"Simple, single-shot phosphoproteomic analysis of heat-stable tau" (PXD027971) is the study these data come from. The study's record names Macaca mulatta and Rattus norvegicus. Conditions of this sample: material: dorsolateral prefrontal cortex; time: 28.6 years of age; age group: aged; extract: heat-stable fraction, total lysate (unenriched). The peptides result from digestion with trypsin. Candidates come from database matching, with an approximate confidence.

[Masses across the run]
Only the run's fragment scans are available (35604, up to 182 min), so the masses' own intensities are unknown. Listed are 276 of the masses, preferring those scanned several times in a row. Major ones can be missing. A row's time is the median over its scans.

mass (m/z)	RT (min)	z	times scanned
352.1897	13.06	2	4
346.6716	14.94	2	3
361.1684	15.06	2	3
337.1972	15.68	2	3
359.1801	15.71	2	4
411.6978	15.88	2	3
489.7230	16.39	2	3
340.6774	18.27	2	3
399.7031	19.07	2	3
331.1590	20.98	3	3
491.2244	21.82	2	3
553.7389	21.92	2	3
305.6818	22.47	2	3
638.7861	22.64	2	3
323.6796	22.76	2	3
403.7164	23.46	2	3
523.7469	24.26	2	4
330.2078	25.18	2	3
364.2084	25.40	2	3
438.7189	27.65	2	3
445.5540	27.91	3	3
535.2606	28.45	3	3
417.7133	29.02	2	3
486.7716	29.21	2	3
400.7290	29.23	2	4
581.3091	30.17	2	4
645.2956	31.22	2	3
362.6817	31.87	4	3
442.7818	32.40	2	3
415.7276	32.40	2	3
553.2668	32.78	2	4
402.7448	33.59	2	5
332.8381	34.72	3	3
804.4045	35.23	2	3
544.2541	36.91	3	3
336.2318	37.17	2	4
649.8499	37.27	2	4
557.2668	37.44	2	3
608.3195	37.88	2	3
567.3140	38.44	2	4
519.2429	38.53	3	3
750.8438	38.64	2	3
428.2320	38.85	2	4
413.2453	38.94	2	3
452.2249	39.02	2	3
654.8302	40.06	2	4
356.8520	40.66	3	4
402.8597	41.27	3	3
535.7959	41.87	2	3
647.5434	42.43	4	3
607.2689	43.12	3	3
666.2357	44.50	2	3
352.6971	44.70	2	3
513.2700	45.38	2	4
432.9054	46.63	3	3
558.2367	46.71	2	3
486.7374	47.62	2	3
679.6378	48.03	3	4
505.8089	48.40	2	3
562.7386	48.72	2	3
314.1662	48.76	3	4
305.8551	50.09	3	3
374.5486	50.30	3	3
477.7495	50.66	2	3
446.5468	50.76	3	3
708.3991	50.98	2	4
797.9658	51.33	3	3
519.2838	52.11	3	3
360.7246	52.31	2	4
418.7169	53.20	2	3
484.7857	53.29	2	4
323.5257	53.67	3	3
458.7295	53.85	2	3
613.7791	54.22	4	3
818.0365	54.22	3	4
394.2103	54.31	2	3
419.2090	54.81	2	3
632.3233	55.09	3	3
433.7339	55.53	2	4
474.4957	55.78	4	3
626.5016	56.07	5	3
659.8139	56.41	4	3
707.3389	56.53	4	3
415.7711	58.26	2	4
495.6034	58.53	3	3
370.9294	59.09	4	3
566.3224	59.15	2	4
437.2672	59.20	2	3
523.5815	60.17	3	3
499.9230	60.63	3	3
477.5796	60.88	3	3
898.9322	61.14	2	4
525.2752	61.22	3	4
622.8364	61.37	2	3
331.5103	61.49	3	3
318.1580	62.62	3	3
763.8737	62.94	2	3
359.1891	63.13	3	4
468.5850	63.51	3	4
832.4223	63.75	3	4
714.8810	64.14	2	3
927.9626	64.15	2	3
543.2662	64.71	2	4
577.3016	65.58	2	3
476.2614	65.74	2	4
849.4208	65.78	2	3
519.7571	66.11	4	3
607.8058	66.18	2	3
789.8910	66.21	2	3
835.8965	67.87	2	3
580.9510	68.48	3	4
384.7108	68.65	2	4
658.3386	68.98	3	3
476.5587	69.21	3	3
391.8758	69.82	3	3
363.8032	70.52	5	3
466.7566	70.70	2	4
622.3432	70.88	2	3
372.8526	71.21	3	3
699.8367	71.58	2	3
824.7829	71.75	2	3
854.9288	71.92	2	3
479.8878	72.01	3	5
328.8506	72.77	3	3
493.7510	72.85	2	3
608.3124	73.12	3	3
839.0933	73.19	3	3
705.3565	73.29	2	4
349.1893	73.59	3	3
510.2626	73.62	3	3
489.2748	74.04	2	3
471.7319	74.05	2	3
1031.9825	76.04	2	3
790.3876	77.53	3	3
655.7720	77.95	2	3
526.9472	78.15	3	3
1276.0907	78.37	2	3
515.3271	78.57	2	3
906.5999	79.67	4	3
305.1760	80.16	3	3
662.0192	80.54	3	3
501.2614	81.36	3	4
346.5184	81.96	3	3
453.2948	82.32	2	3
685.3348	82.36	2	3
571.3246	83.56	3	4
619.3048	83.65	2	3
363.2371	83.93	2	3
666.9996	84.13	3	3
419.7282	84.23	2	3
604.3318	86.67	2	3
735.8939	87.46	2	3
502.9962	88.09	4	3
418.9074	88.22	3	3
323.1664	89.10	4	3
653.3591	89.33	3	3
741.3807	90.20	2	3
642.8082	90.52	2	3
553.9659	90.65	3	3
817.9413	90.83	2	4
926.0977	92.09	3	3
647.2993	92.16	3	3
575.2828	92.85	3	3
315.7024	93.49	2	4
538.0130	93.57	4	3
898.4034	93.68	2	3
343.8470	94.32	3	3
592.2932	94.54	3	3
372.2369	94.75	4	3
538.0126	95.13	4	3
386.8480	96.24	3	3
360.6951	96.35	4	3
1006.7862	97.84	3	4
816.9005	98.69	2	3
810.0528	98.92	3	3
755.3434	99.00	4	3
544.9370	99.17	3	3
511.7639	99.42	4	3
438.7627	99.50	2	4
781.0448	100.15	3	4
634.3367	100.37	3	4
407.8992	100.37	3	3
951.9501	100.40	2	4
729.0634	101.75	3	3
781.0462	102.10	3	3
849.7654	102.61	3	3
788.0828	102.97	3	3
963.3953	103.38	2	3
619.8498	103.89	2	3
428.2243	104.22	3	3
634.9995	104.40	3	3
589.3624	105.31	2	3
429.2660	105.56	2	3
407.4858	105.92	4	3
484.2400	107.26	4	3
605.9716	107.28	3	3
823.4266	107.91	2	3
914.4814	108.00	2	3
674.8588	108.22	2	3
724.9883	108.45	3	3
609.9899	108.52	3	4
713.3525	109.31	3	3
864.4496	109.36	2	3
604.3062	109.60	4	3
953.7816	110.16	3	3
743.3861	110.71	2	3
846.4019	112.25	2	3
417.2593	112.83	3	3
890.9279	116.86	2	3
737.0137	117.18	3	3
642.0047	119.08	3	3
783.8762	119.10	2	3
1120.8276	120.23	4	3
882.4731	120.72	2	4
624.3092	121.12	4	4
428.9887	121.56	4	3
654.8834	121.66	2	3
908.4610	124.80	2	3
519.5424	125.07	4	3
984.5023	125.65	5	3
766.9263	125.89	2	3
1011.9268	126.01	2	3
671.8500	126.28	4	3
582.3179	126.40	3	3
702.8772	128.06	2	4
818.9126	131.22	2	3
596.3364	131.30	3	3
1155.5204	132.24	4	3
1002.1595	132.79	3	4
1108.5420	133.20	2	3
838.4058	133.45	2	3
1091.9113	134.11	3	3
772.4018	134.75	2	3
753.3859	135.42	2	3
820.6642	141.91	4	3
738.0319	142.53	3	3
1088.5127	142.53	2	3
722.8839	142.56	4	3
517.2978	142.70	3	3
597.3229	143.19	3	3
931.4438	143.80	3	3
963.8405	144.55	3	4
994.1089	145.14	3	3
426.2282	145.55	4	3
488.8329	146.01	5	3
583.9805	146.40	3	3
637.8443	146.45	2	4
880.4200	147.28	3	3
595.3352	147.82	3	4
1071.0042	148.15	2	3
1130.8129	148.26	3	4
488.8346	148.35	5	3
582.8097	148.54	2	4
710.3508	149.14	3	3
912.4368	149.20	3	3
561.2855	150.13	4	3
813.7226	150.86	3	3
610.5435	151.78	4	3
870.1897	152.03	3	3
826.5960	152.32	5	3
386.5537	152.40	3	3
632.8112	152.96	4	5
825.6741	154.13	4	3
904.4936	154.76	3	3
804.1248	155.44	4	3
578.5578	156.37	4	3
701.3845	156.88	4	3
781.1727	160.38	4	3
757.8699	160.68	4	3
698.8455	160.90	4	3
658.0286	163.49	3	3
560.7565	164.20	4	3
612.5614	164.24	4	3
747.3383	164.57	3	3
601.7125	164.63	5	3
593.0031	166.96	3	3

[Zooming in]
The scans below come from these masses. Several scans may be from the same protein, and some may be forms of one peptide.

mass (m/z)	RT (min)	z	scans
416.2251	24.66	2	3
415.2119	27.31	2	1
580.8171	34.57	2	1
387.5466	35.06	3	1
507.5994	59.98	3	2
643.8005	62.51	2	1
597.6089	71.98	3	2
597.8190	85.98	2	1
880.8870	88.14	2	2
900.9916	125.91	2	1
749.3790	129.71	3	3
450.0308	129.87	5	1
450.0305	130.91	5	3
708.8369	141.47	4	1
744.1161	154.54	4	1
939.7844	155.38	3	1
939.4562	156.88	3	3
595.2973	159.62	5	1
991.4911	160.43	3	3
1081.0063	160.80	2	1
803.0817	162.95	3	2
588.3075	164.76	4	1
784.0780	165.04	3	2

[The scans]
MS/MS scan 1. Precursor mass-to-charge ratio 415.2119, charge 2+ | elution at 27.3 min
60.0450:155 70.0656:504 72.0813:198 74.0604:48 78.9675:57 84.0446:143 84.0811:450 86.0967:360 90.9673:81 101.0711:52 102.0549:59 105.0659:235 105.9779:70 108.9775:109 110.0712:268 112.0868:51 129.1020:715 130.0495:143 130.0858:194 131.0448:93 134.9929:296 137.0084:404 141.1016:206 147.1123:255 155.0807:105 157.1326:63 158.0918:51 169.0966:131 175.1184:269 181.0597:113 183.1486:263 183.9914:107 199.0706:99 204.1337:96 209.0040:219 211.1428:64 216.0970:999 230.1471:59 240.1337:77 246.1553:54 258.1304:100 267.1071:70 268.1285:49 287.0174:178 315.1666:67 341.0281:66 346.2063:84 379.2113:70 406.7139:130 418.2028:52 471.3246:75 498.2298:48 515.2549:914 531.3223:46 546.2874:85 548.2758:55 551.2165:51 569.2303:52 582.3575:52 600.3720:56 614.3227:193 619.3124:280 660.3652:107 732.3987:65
Top hit: SQVPGGER - high, 95%
Peaks accounted for: 60.0450 a1; 70.0656 immonium P; 72.0813 immonium V; 84.0446 immonium E-18; 101.0711 immonium Q; 102.0549 immonium E; 112.0868 immonium R-17; 158.0918 y1-17; 175.1184 y1; 199.0706 b2-17; 216.0970 b2; 258.1304 y5^2; 315.1666 b3; 418.2028 y4; 498.2298 y5-17; 515.2549 y5; 614.3227 y6

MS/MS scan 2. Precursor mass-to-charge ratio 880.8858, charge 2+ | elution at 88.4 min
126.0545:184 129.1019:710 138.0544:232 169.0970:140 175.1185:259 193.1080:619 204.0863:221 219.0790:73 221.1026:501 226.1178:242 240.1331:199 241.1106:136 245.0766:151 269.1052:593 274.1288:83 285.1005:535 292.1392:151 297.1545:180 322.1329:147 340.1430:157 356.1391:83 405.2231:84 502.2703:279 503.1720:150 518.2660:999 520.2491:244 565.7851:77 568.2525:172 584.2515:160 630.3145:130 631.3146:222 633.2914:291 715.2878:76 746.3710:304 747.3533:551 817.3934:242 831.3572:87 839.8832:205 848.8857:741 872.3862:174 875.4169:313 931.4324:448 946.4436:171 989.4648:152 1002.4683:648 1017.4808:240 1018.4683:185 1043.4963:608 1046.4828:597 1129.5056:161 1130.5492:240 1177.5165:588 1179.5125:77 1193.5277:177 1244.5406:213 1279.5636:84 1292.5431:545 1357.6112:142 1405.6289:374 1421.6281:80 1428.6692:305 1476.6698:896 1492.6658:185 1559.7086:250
Top hit: HM[Oxidation]ALDMGNEIDTQNR - high, 85% / HMALDM[Oxidation]GNEIDTQNR - very low, 15%
Positional isomers that this scan does not fully resolve.
Peaks accounted for under the best match: 175.1185 y1; 221.1026 b2-64; 285.1005 b2; 292.1392 b3-64; 356.1391 b3; 405.2231 b4-64; 518.2660 y4; 520.2491 b5-64; 584.2515 b5; 633.2914 y5; 715.2878 b6; 746.3710 y6; 848.8857 parent-64^2; 875.4169 y7; 989.4648 y8; 1046.4828 y9; 1177.5165 y10; 1179.5125 b11-64; 1292.5431 y11; 1405.6289 y12; 1476.6698 y13; 1559.7086 y14-64

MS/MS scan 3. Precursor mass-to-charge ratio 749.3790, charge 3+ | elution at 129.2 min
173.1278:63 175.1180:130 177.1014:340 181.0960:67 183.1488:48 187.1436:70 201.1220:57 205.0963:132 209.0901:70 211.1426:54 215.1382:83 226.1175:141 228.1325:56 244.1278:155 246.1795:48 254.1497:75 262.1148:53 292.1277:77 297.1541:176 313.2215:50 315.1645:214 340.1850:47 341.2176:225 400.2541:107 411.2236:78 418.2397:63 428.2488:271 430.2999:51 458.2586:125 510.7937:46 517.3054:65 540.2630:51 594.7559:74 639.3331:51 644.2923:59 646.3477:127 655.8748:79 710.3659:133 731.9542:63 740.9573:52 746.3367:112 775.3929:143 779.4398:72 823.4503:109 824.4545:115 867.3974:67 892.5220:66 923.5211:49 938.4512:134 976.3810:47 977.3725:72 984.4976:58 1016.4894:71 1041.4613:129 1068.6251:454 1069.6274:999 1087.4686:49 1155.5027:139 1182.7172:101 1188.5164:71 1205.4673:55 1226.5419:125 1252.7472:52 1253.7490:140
Top hit: LTGIKHELQANCYEEVKDR - very high, 99%
Peaks accounted for: 175.1180 y1; 187.1436 a2; 215.1382 b2; 254.1497 b3-18; 315.1645 y5-17^2; 400.2541 internal TGIK; 418.2397 y3; 510.7937 b9^2; 517.3054 y4; 646.3477 y5; 775.3929 y6; 779.4398 b7; 867.3974 y14^2; 892.5220 b8; 938.4512 y7; 1016.4894 y17^2; 1041.4613 y8; 1155.5027 y9; 1226.5419 y10

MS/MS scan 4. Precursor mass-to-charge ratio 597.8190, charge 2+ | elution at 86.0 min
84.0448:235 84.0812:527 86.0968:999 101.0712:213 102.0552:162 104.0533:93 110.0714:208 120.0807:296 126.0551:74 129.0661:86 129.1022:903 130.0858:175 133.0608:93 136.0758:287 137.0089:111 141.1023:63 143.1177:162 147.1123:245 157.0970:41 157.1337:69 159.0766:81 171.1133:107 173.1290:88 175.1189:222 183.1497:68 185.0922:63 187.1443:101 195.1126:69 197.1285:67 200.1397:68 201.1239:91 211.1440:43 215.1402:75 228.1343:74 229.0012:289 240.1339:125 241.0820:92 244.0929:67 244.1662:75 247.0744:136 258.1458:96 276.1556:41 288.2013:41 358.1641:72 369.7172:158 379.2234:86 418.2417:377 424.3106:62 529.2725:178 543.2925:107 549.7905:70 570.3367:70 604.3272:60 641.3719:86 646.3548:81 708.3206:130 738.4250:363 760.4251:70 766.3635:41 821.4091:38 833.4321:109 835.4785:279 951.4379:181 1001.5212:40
Top hit: MDLPPAGQPLR - very high, 99%
Peaks accounted for: 84.0448 immonium Q-17; 86.0968 immonium L/I; 101.0712 immonium Q; 104.0533 immonium M; 175.1189 y1; 247.0744 b2; 288.2013 y2; 369.7172 y7^2; 418.2417 y8^2; 570.3367 y5; 641.3719 y6; 738.4250 y7; 835.4785 y8

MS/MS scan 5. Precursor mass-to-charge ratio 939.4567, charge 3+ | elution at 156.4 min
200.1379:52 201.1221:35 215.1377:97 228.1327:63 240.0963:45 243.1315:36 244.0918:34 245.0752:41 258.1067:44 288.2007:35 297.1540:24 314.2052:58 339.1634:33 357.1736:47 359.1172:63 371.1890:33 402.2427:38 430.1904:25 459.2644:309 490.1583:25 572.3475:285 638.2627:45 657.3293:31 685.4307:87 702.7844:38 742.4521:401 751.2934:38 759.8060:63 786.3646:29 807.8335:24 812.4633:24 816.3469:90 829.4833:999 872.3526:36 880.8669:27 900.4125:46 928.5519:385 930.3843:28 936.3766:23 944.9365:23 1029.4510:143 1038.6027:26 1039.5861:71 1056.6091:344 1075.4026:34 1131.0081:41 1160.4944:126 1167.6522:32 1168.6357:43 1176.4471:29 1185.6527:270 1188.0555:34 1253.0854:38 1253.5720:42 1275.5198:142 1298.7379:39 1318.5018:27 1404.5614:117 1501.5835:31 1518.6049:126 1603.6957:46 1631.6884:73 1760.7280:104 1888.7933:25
Top hit: VTNDARENEMDENLEQVSGIIGNLR - very high, 99%
Peaks accounted for: 200.1379 internal NL-28; 201.1221 b2; 215.1377 internal LE-28; 228.1327 internal NL; 240.0963 internal EQ-18; 243.1315 internal LE; 244.0918 internal EN; 245.0752 internal DE; 258.1067 internal EQ; 288.2007 y2; 297.1540 b3-18; 339.1634 internal ENL-18; 357.1736 internal ENL; 359.1172 internal DEN; 371.1890 internal LEQ; 402.2427 y3; 430.1904 b4; 459.2644 y4; 490.1583 internal NEMD; 572.3475 y5; 638.2627 b11^2; 657.3293 b6; 685.4307 y6; 702.7844 b12^2; 742.4521 y7; 751.2934 b13-17^2; 759.8060 b13^2; 786.3646 b7; 807.8335 b14-17^2; 812.4633 y8-17; 816.3469 b14^2; 829.4833 y8; 872.3526 b15-17^2; 880.8669 b15^2; 900.4125 b8; 928.5519 y9; 936.3766 b16-17^2; 1029.4510 b9; 1038.6027 y10-18; 1039.5861 y10-17; 1056.6091 y10; 1160.4944 b10; 1185.6527 y11; 1275.5198 b11; 1298.7379 y12; 1404.5614 b12; 1501.5835 b13-17; 1518.6049 b13; 1603.6957 a14; 1631.6884 b14; 1760.7280 b15; 1888.7933 b16

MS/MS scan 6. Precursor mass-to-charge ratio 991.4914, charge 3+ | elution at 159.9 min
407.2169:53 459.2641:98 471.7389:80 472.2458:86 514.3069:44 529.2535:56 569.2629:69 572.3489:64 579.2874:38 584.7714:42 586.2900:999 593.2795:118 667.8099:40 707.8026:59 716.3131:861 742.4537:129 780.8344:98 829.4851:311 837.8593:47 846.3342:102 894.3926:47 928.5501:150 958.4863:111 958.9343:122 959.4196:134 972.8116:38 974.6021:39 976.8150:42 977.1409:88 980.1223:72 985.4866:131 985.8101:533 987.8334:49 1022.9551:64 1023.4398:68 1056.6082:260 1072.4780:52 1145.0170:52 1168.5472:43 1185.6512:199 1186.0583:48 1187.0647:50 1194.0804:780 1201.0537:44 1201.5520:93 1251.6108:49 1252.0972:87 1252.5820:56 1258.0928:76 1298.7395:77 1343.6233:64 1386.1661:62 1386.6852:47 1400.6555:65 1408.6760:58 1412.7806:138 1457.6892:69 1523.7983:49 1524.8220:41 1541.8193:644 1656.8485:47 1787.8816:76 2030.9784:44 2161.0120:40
Compared with scan 5, the neutral mass is about 156.10 Da heavier. Recurring here: that scan's y4, y5, y7, y8, y9, y10, y11 and y12. Moved by the same mass, divided by the ion's charge: that scan's b4 to 586.2900 (b5 here), b11^2 to 716.3131 (b12^2 here), b12^2 to 780.8344 (b13^2 here), b13^2 to 837.8593 (b14^2 here), b14^2 to 894.3926 (b15^2 here).
Top hit: RVTNDARENEMDENLEQVSGIIGNLR - very high, 99%
Peaks accounted for: 407.2169 b7^2; 459.2641 y4; 471.7389 b8^2; 569.2629 b5-17; 572.3489 y5; 584.7714 b10-17^2; 586.2900 b5; 593.2795 b10^2; 707.8026 b12-17^2; 716.3131 b12^2; 742.4537 y7; 780.8344 b13^2; 829.4851 y8; 837.8593 b14^2; 894.3926 b15^2; 928.5501 y9; 958.9343 b16^2; 985.4866 parent-18^3; 985.8101 parent-17^3; 1022.9551 b17^2; 1056.6082 y10; 1072.4780 b18^2; 1185.6512 y11; 1194.0804 y21^2; 1201.0537 b21^2; 1201.5520 b21^2 M+1; 1251.6108 y22^2; 1298.7395 y12; 1408.6760 y25^2; 1412.7806 y13; 1523.7983 y14-18; 1541.8193 y14; 1656.8485 y15; 1787.8816 y16; 2030.9784 y18

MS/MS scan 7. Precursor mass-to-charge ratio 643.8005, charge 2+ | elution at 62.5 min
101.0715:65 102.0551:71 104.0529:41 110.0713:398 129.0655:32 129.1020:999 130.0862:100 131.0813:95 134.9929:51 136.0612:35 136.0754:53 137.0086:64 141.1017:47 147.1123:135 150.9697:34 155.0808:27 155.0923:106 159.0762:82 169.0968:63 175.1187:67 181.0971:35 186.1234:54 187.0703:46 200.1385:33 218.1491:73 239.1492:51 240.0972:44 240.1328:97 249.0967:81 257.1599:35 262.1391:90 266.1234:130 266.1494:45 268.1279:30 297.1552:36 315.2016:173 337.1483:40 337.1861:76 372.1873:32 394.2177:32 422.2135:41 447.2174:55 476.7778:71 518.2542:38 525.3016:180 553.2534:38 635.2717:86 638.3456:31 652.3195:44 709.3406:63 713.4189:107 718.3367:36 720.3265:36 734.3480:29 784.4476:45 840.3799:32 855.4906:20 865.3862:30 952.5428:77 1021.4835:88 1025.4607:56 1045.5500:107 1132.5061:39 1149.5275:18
Top hit: unassigned

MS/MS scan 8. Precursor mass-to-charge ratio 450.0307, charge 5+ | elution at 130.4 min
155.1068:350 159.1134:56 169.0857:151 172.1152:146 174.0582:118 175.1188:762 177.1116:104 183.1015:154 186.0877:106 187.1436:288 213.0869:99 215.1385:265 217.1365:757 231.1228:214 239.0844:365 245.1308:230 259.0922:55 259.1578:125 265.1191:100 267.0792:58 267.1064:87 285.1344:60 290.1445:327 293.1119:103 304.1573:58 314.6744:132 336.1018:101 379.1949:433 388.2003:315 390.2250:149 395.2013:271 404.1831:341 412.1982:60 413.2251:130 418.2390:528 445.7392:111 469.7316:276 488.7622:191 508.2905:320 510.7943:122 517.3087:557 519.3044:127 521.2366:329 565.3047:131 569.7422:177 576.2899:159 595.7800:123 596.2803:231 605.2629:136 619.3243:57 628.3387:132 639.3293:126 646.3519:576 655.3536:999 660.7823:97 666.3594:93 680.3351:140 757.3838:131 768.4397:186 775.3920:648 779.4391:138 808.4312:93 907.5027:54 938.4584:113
Same neutral mass as scan 3, at another charge. Shared peaks include that scan's b7, b9^2, y1, y3, y4, y5, y6 and y7.
Top hit: LTGIKHELQANCYEEVKDR - very high, 99%
Peaks accounted for: 175.1188 y1; 186.0877 internal AN; 187.1436 a2; 215.1385 b2; 239.0844 internal CY-28; 259.0922 internal EE; 259.1578 y4^2; 265.1191 internal YE-28; 267.0792 internal CY; 267.1064 internal HE; 290.1445 y2; 293.1119 internal YE; 314.6744 y5-18^2; 379.1949 y6-18^2; 388.2003 y6^2; 390.2250 b7^2; 395.2013 internal KHE; 418.2390 y3; 469.7316 y7^2; 508.2905 internal IKHE; 510.7943 b9^2; 517.3087 y4; 521.2366 y8^2; 569.7422 y9-17^2; 605.2629 y10-17^2; 628.3387 y5-18; 646.3519 y5; 757.3838 y6-18; 775.3920 y6; 779.4391 b7; 938.4584 y7

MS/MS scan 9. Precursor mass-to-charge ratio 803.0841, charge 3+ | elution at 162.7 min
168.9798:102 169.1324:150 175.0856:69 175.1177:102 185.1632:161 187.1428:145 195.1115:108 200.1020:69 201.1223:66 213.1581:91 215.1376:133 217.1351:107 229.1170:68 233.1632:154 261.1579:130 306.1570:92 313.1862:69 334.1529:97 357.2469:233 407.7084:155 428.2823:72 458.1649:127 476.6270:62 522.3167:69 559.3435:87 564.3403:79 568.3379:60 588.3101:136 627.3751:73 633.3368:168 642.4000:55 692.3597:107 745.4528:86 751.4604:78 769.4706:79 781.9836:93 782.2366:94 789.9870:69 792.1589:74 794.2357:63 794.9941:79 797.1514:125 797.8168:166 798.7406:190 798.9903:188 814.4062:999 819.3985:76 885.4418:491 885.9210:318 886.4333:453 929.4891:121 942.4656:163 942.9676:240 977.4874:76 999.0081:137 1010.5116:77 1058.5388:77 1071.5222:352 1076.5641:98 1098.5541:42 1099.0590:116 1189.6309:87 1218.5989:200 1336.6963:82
Top hit: ESKKEDLVFIFWAPEC[Carbamidomethyl]APLK - high, 90%
Peaks accounted for: 357.2469 y3; 407.7084 y7^2; 428.2823 y4; 458.1649 internal APEC[Carbamidomethyl]; 588.3101 y5; 814.4062 y7; 885.4418 y8; 929.4891 b8; 1058.5388 b9-18; 1071.5222 y9; 1076.5641 b9; 1189.6309 b10; 1218.5989 y10; 1336.6963 b11

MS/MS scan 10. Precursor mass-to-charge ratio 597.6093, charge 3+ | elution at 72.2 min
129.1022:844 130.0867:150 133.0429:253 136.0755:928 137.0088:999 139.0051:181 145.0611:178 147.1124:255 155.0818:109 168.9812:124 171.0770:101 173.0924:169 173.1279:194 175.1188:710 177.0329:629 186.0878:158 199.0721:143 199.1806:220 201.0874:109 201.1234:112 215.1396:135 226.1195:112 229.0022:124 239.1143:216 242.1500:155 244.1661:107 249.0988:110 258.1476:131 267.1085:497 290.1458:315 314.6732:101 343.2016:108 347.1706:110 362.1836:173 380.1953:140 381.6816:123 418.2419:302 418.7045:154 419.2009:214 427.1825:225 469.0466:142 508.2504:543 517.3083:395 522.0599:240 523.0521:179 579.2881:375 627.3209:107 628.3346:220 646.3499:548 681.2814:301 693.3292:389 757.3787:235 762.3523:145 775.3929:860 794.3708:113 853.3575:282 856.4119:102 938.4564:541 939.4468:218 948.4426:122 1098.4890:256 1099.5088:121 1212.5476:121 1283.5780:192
Against scan 3, this peptide measures about 455.31 Da lighter. Recurring here: scan 3's y1, y3, y4, y5, y6 and y7.
Top hit: HELQANC[Carbamidomethyl]YEEVKDR - very high, 99%
Peaks accounted for: 133.0429 immonium C(cam); 136.0755 immonium Y; 175.1188 y1; 186.0878 internal AN; 239.1143 a2; 242.1500 internal LQ; 249.0988 b2-18; 267.1085 b2; 290.1458 y2; 314.6732 y5-18^2; 347.1706 b6^2; 362.1836 b3-18; 380.1953 b3; 418.2419 y3; 427.1825 b7^2; 508.2504 b4; 517.3083 y4; 579.2881 b5; 628.3346 y5-18; 646.3499 y5; 693.3292 b6; 757.3787 y6-18; 775.3929 y6; 853.3575 b7; 938.4564 y7; 1098.4890 y8; 1283.5780 y10

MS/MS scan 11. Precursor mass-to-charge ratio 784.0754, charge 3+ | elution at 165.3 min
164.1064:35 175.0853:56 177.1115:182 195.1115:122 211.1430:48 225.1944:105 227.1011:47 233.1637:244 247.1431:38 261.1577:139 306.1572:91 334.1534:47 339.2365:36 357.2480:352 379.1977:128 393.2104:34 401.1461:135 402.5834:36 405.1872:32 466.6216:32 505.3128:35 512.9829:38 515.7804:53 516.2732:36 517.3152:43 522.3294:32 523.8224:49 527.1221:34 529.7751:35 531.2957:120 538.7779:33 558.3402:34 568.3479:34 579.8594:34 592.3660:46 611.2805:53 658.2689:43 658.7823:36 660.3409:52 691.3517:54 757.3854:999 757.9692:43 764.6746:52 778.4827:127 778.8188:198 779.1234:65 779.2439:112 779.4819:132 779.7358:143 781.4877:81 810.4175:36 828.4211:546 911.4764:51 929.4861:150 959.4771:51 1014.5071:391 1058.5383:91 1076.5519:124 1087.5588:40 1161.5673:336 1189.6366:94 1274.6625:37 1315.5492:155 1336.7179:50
Compared with scan 9, this peptide measures about 57.03 Da lighter. The peaks in common include scan 9's b8, b9, b10, b11 and y3. Moved by the same mass, divided by the ion's charge: that scan's y5 to 531.2957, y7 to 757.3854, y7^2 to 379.1977, y8 to 828.4211, y9 to 1014.5071.
Top hit: ESKKEDLVFIFWAPECAPLK - high, 90%
Peaks accounted for: 211.1430 internal PL; 227.1011 internal PE; 233.1637 internal FI-28; 247.1431 internal VF; 261.1577 internal FI; 306.1572 internal FW-28; 334.1534 internal FW; 339.2365 y3-18; 357.2480 y3; 379.1977 y7^2; 401.1461 internal APEC; 405.1872 internal FWA; 529.7751 b9-18^2; 531.2957 y5; 538.7779 b9^2; 611.2805 internal PECAPL; 660.3409 y6; 757.3854 y7; 810.4175 y8-18; 828.4211 y8; 911.4764 b8-18; 929.4861 b8; 1014.5071 y9; 1058.5383 b9-18; 1076.5519 b9; 1161.5673 y10; 1189.6366 b10; 1274.6625 y11; 1336.7179 b11

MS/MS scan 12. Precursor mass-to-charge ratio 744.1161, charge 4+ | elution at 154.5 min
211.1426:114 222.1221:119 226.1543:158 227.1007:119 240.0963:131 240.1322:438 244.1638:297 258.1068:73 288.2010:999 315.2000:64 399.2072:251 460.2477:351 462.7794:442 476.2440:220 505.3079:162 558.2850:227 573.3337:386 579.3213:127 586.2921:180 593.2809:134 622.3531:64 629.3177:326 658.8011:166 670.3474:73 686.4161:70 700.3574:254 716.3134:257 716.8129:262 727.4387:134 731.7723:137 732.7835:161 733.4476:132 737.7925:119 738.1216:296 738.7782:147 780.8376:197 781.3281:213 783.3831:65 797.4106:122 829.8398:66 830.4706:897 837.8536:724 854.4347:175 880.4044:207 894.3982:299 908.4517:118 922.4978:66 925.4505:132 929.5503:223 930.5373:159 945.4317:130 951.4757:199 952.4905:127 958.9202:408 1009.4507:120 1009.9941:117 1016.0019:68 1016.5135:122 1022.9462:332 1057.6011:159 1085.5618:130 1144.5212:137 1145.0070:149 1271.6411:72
Relative to scan 6, the neutral mass is about 0.98 Da heavier. Recurring here: that scan's b5, b10^2, b12^2, b13^2, b14^2, b15^2, b16^2 and b17^2. Shifted by that mass: scan 6's y4 to 460.2477, y5 to 573.3337, y8 to 830.4706, y10 to 1057.6011.
Top hit: RVTNDARENEMDENLEQVSGIIGN[Deamidated]LR - very high, 98%
Peaks accounted for: 240.0963 internal EQ-18; 258.1068 internal EQ; 288.2010 y2; 460.2477 y4; 573.3337 y5; 586.2921 b5; 593.2809 b10^2; 658.8011 b11^2; 686.4161 y6; 716.3134 b12^2; 716.8129 b12^2 M+1; 780.8376 b13^2; 830.4706 y8; 837.8536 b14^2; 894.3982 b15^2; 925.4505 b8-17; 958.9202 b16^2; 1022.9462 b17^2; 1057.6011 y10; 1144.5212 b20^2

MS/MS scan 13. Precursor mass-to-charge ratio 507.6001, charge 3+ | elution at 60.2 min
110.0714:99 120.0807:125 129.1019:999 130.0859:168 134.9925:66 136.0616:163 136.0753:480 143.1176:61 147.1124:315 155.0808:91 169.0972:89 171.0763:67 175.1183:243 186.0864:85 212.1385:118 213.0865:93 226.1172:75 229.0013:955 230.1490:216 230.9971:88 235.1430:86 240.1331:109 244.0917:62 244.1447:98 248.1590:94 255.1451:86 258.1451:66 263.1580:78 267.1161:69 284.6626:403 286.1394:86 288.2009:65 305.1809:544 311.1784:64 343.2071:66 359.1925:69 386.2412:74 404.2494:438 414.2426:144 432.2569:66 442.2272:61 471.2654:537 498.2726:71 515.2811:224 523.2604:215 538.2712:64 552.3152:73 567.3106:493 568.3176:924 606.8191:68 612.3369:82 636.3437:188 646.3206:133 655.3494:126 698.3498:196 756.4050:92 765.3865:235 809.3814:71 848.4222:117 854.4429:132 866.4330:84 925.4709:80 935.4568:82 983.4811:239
Top hit: GPRPDLETSPGAAPR - very high, 99%
Peaks accounted for: 155.0808 b2; 175.1183 y1; 226.1172 internal PGA; 240.1331 internal AAP; 255.1451 y2-17; 284.6626 y6^2; 286.1394 internal TSP; 311.1784 b3; 343.2071 y3; 414.2426 y4; 471.2654 y5; 523.2604 b5; 568.3176 y6; 636.3437 b6; 655.3494 y7; 765.3865 b7; 848.4222 b8-18; 866.4330 b8; 935.4568 b9-18

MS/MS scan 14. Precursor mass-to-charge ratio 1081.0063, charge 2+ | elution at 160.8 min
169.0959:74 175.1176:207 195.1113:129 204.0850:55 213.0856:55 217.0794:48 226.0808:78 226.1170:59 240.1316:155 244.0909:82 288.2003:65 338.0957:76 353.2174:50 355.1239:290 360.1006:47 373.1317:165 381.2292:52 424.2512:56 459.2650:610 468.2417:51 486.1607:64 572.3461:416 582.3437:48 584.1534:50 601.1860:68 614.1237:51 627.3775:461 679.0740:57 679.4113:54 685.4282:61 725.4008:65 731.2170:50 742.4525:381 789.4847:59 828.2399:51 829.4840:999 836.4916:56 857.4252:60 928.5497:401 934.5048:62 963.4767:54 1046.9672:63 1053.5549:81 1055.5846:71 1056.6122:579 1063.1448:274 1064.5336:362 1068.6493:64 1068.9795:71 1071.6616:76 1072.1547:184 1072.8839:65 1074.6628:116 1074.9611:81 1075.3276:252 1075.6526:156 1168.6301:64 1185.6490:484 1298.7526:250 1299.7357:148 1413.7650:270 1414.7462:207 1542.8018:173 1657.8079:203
Compared with scan 5, this peptide measures about 655.35 Da lighter. Recurring here: that scan's y4, y5, y6, y7, y8, y9, y10 and y11.
Top hit: ENEMDEN[Deamidated]LEQVSGIIGNLR - very high, 98%
Peaks accounted for: 175.1176 y1; 226.0808 b2-18; 244.0909 b2; 288.2003 y2; 355.1239 b3-18; 360.1006 internal DEN[Deamidated]; 373.1317 b3; 459.2650 y4; 486.1607 b4-18; 572.3461 y5; 601.1860 b5-18; 685.4282 y6; 731.2170 b6-17; 742.4525 y7; 829.4840 y8; 928.5497 y9; 1056.6122 y10; 1168.6301 y11-17; 1185.6490 y11; 1413.7650 y13; 1542.8018 y14

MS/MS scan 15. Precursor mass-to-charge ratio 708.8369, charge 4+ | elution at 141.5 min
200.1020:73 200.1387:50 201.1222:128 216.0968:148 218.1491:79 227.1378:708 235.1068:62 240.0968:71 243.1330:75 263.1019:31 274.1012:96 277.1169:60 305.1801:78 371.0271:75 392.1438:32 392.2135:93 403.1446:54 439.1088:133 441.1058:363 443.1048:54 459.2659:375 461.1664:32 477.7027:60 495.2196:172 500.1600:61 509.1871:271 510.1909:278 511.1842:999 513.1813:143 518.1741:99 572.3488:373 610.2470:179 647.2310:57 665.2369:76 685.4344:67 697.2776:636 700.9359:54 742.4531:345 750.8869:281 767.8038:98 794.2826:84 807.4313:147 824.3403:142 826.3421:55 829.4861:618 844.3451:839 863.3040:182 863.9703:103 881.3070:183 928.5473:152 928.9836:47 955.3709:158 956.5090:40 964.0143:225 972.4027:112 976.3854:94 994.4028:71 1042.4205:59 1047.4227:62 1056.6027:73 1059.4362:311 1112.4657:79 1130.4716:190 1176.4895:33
Against scan 5, the neutral mass is about 15.97 Da heavier. Shared peaks include scan 5's b2, y4, y5, y6, y7, y8, y9 and y10. Shifted by that mass, divided by the ion's charge: that scan's b10 to 1176.4895, b13^2 to 767.8038, b14^2 to 824.3403.
Top hit: VTNDARENEM[Oxidation]DENLEQVSGIIGNLR - high, 90%
Peaks accounted for: 201.1222 b2; 459.2659 y4; 572.3488 y5; 685.4344 y6; 742.4531 y7; 767.8038 b13^2; 824.3403 b14^2; 829.4861 y8; 928.5473 y9; 1056.6027 y10; 1176.4895 b10

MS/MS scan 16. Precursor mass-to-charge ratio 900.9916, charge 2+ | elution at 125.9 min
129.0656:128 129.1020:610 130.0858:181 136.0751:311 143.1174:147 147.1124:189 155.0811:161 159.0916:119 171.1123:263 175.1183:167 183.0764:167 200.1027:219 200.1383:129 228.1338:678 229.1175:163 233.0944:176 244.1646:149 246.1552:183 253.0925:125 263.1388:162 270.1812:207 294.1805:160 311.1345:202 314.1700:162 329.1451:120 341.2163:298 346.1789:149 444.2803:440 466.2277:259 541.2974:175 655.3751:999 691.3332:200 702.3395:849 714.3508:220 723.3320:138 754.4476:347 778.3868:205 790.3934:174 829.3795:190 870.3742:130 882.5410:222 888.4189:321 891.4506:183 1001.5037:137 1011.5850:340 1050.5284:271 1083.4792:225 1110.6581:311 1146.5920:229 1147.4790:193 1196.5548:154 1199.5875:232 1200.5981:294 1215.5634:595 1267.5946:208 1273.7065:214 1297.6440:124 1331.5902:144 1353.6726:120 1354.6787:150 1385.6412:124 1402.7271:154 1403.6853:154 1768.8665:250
Top hit: GLVEEYVEKVPNPSLK - very high, 99%
Peaks accounted for: 129.1020 y1-18; 130.0858 y1-17; 136.0751 immonium Y; 143.1174 a2; 147.1124 y1; 171.1123 b2; 270.1812 b3; 444.2803 y4; 541.2974 y5-17; 655.3751 y6; 691.3332 b6; 754.4476 y7; 790.3934 b7; 882.5410 y8; 1011.5850 y9; 1110.6581 y10; 1146.5920 b10; 1273.7065 y11
Probable co-eluting peptide: EAQSPSPPHPVSMGPPTLWPETEAR/3 at m/z 900.10, with 175.1183 y1; 246.1552 y2; 329.1451 b3; 702.3395 y6; 888.4189 y7; 1001.5037 y8; 1353.6726 y12

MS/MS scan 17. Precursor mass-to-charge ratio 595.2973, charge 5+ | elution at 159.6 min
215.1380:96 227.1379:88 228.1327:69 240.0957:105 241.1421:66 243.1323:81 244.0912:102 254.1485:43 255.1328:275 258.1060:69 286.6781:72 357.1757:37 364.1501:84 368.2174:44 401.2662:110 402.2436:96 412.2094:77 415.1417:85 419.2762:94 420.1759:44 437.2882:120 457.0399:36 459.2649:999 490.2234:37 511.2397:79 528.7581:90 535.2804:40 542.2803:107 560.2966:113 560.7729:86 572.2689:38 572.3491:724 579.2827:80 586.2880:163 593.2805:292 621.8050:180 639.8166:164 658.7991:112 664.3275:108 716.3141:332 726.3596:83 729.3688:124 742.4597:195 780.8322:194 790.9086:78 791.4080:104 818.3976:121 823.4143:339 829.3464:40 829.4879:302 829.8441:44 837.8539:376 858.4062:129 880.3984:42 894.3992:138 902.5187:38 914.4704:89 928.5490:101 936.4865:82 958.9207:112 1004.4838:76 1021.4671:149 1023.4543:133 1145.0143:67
The same neutral mass as scan 6, at another charge and at about the same time. The peaks in common include scan 6's b14^2, b15^2, b16^2, y4, y5, y7, y8 and y9.
Top hit: RVTNDARENEMDENLEQVSGIIGNLR - very high, 99%
Peaks accounted for: 215.1380 internal LE-28; 228.1327 internal NL; 240.0957 internal EQ-18; 243.1323 internal LE; 244.0912 internal EN; 258.1060 internal EQ; 286.6781 y5^2; 357.1757 internal ENL; 402.2436 y3; 459.2649 y4; 528.7581 b9^2; 572.3491 y5; 586.2880 b5; 593.2805 b10^2; 658.7991 b11^2; 716.3141 b12^2; 742.4597 y7; 780.8322 b13^2; 829.3464 b14-17^2; 829.4879 y8; 829.8441 b14-17^2 M+1; 837.8539 b14^2; 894.3992 b15^2; 928.5490 y9; 958.9207 b16^2

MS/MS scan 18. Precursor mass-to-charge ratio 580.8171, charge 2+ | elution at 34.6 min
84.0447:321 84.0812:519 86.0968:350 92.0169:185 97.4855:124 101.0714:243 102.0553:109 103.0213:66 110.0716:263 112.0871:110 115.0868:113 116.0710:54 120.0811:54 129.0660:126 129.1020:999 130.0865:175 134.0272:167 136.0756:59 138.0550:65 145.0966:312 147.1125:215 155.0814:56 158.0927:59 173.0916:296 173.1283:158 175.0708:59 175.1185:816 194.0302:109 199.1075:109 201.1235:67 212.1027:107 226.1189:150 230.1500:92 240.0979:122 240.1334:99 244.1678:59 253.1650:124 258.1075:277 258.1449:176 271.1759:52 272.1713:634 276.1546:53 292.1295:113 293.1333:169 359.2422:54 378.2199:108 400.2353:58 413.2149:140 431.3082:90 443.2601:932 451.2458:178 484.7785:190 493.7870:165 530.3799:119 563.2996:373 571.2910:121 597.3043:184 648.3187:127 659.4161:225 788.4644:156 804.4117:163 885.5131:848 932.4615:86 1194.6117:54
Top hit: SSTPEEVKKR - very high, 99%
Peaks accounted for: 84.0447 immonium E-18; 84.0812 immonium K-17; 102.0553 immonium E; 112.0871 immonium R-17; 158.0927 y1-17; 175.0708 b2; 175.1185 y1; 258.1075 b3-18; 431.3082 y3; 443.2601 y7^2; 484.7785 y8-18^2; 493.7870 y8^2; 530.3799 y4; 659.4161 y5; 788.4644 y6; 885.5131 y7

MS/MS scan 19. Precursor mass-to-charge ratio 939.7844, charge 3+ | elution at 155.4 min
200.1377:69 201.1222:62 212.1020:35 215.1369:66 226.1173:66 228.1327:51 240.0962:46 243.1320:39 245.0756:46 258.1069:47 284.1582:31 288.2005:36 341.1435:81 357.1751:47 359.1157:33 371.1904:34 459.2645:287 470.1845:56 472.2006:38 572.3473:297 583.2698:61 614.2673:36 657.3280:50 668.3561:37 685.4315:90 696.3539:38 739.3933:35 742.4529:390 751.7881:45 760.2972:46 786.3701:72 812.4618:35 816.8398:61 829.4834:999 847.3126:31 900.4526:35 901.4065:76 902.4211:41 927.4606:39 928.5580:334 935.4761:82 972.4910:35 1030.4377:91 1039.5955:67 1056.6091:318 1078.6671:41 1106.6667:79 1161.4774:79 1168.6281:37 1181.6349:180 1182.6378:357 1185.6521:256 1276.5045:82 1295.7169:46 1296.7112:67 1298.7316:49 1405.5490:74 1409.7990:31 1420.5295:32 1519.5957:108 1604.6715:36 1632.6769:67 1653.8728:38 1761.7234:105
Compared with scan 5, the neutral mass is about 0.98 Da heavier. The peaks in common include that scan's y5, y6, y7, y8, y9, y10, y11 and y12. Shifted by that mass: scan 5's b9 to 1030.4377, b10 to 1161.4774, b11 to 1276.5045, b12 to 1405.5490, b13 to 1519.5957.
Top hit: VTNDAREN[Deamidated]EMDENLEQVSGIIGNLR - very high, 98%
Peaks accounted for: 200.1377 internal NL-28; 201.1222 b2; 215.1369 internal LE-28; 228.1327 internal NL; 240.0962 internal EQ-18; 243.1320 internal LE; 245.0756 internal EN[Deamidated]; 258.1069 internal EQ; 288.2005 y2; 357.1751 internal ENL; 359.1157 internal DEN; 371.1904 internal LEQ; 459.2645 y4; 472.2006 internal DENL; 572.3473 y5; 657.3280 b6; 685.4315 y6; 742.4529 y7; 751.7881 b13-17^2; 760.2972 b13^2; 786.3701 b7; 812.4618 y8-17; 816.8398 b14^2; 829.4834 y8; 928.5580 y9; 1030.4377 b9; 1056.6091 y10; 1161.4774 b10; 1168.6281 y11-17; 1185.6521 y11; 1276.5045 b11; 1298.7316 y12; 1405.5490 b12; 1519.5957 b13; 1604.6715 a14; 1632.6769 b14; 1761.7234 b15

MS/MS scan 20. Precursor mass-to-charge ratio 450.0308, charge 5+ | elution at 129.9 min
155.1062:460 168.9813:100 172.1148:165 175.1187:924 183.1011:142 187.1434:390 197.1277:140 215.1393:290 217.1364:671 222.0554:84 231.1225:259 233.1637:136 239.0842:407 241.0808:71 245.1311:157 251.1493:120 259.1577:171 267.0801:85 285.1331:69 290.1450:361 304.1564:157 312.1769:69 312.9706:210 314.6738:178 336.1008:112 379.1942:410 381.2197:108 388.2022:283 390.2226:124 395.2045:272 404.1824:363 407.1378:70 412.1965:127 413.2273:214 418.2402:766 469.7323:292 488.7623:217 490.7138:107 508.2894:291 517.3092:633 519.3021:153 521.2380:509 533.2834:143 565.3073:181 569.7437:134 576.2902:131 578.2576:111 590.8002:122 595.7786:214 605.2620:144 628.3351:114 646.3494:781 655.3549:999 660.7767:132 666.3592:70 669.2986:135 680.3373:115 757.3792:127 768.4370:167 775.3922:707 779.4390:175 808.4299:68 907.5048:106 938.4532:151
The same precursor as scan 8. Recurring here: scan 8's y4, y4^2, y5, y6, y6^2, y7, y7^2 and y8^2.
Top hit: LTGIKHELQANCYEEVKDR - very high, 99%
Peaks accounted for: 175.1187 y1; 187.1434 a2; 197.1277 b2-18; 215.1393 b2; 239.0842 internal CY-28; 259.1577 y4^2; 267.0801 internal CY; 290.1450 y2; 314.6738 y5-18^2; 379.1942 y6-18^2; 381.2197 b7-18^2; 388.2022 y6^2; 390.2226 b7^2; 395.2045 internal KHE; 418.2402 y3; 469.7323 y7^2; 508.2894 internal IKHE; 517.3092 y4; 521.2380 y8^2; 569.7437 y9-17^2; 578.2576 y9^2; 605.2620 y10-17^2; 628.3351 y5-18; 646.3494 y5; 669.2986 y11-17^2; 757.3792 y6-18; 775.3922 y6; 779.4390 b7; 938.4532 y7

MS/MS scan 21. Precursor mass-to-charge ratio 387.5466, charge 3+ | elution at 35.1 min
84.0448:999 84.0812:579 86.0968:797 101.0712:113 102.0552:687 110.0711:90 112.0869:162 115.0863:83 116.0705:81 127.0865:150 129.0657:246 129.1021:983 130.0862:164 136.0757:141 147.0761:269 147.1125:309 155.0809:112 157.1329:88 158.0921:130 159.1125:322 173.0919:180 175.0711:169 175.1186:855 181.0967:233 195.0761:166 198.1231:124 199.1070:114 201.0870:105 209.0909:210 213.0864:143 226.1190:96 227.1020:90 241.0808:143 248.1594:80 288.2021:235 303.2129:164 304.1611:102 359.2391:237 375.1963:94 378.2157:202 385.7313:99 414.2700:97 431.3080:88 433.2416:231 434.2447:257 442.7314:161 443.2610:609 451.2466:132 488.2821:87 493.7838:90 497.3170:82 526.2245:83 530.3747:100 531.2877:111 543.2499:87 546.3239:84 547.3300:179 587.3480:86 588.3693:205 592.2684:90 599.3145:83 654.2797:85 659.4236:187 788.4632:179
The same neutral mass as scan 18, at another charge and at about the same time. Recurring here: that scan's b2, y1, y3, y4, y5, y6, y7^2 and y8^2.
Top hit: SSTPEEVKKR - very high, 99%
Peaks accounted for: 84.0448 immonium E-18; 84.0812 immonium K-17; 102.0552 immonium E; 112.0869 immonium R-17; 147.0761 a2; 158.0921 y1-17; 175.0711 b2; 175.1186 y1; 303.2129 y2; 385.7313 y6-18^2; 431.3080 y3; 443.2610 y7^2; 493.7838 y8^2; 530.3747 y4; 659.4236 y5; 788.4632 y6

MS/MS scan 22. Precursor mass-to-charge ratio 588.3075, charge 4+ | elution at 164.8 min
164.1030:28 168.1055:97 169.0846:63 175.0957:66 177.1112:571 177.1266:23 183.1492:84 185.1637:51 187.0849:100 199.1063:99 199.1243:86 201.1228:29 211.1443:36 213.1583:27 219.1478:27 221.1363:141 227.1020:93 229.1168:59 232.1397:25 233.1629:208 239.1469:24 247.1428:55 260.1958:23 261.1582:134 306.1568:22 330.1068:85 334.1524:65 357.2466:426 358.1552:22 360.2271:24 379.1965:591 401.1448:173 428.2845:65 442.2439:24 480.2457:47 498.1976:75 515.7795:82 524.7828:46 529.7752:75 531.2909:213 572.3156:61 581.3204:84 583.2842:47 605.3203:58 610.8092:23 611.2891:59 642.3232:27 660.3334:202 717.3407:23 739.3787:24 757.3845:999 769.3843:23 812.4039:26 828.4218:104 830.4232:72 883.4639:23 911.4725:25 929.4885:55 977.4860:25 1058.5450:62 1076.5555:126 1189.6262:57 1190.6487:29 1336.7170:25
The same neutral mass as scan 11, at another charge. Shared peaks include that scan's b10, b11, y3, y5, y6, y7, y7^2 and y8.
Top hit: ESKKEDLVFIFWAPECAPLK - very high, 99%
Peaks accounted for: 183.1492 internal PL-28; 185.1637 internal LV-28; 199.1063 internal PE-28; 201.1228 internal DL-28; 211.1443 internal PL; 213.1583 internal LV; 219.1478 internal VF-28; 227.1020 internal PE; 229.1168 internal DL; 233.1629 internal FI-28; 247.1428 internal VF; 260.1958 y2; 261.1582 internal FI; 306.1568 internal FW-28; 330.1068 internal PEC; 334.1524 internal FW; 357.2466 y3; 360.2271 internal LVF; 379.1965 y7^2; 401.1448 internal APEC; 428.2845 y4; 498.1976 internal PECAP; 529.7752 b9-18^2; 531.2909 y5; 642.3232 y6-18; 660.3334 y6; 717.3407 b6; 739.3787 y7-18; 757.3845 y7; 812.4039 b7-18; 828.4218 y8; 830.4232 b7; 911.4725 b8-18; 929.4885 b8; 1058.5450 b9-18; 1076.5555 b9; 1189.6262 b10; 1336.7170 b11

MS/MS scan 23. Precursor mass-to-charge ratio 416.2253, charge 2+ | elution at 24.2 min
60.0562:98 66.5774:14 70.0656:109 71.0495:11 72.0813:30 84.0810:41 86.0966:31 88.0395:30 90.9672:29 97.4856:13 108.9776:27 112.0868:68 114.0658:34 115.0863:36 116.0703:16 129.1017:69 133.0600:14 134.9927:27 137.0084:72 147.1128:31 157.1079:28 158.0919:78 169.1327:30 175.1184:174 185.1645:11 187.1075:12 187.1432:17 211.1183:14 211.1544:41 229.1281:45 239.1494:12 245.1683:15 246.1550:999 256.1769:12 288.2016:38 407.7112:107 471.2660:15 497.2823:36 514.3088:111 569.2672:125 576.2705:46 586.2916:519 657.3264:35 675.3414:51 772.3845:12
Top hit: RVTNDAR - very high, 99%
Peaks accounted for: 72.0813 immonium V; 88.0395 immonium D; 112.0868 immonium R-17; 157.1079 y1-18; 158.0919 y1-17; 175.1184 y1; 229.1281 y2-17; 239.1494 b2-17; 246.1550 y2; 256.1769 b2; 407.7112 parent-17^2; 471.2660 b4; 569.2672 b5-17; 576.2705 y5; 586.2916 b5; 657.3264 b6; 675.3414 y6

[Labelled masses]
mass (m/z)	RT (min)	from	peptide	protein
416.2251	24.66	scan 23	RVTNDAR	SNAP25
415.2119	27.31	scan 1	SQVPGGER	Protein FAM195B (G7NHA3)
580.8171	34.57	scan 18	SSTPEEVKKR	CFL1
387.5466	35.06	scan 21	SSTPEEVKKR	CFL1
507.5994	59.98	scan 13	GPRPDLETSPGAAPR	CARMIL2
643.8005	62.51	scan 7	unknown	-
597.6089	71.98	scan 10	HELQANC[Carbamidomethyl]YEEVKDR	CFL1
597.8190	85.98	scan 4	MDLPPAGQPLR	CARMIL2
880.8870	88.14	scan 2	HM[Oxidation]ALDMGNEIDTQNR (site uncertain)	SNAP25
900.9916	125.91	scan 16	GLVEEYVEKVPNPSLK	Protein FAM195B (G7NHA3)
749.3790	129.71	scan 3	LTGIKHELQANCYEEVKDR	CFL1
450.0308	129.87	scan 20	LTGIKHELQANCYEEVKDR	CFL1
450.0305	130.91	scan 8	LTGIKHELQANCYEEVKDR	CFL1
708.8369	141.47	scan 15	VTNDARENEM[Oxidation]DENLEQVSGIIGNLR	SNAP25
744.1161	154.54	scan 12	RVTNDARENEMDENLEQVSGIIGN[Deamidated]LR	SNAP25
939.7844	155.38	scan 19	VTNDAREN[Deamidated]EMDENLEQVSGIIGNLR	SNAP25
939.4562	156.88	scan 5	VTNDARENEMDENLEQVSGIIGNLR	SNAP25
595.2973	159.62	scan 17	RVTNDARENEMDENLEQVSGIIGNLR	SNAP25
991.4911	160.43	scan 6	RVTNDARENEMDENLEQVSGIIGNLR	SNAP25
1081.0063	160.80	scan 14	ENEMDEN[Deamidated]LEQVSGIIGNLR	SNAP25
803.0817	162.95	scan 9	ESKKEDLVFIFWAPEC[Carbamidomethyl]APLK	CFL1
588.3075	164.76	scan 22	ESKKEDLVFIFWAPECAPLK	CFL1
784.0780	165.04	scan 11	ESKKEDLVFIFWAPECAPLK	CFL1

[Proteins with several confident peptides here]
- Scans 1 and 16: 2 peptides of Protein FAM195B (EGK_09100, G7NHA3). These scans cover residues 75-98 of its 119 residues.
- Scans 2, 5, 6, 12, 14, 15, 17, 19 and 23: 5 peptides of Synaptosomal-associated protein 25 (SNAP25, P60877). These scans cover residues 136-176 of its 206 residues.
- Scans 3, 8, 9, 10, 11, 18, 20, 21 and 22: 4 peptides of Cofilin 1 (CFL1, A0A1D5RAM4). These scans cover residues 34-43, 104-123 and 139-157 of its 177 residues.
- Scans 4 and 13: 2 peptides of Capping protein, Arp2/3 and myosin-I linker protein 2 (CARMIL2, A0A1D5QSG7). These scans cover residues 1008-1018 and 1113-1127 of its 1436 residues.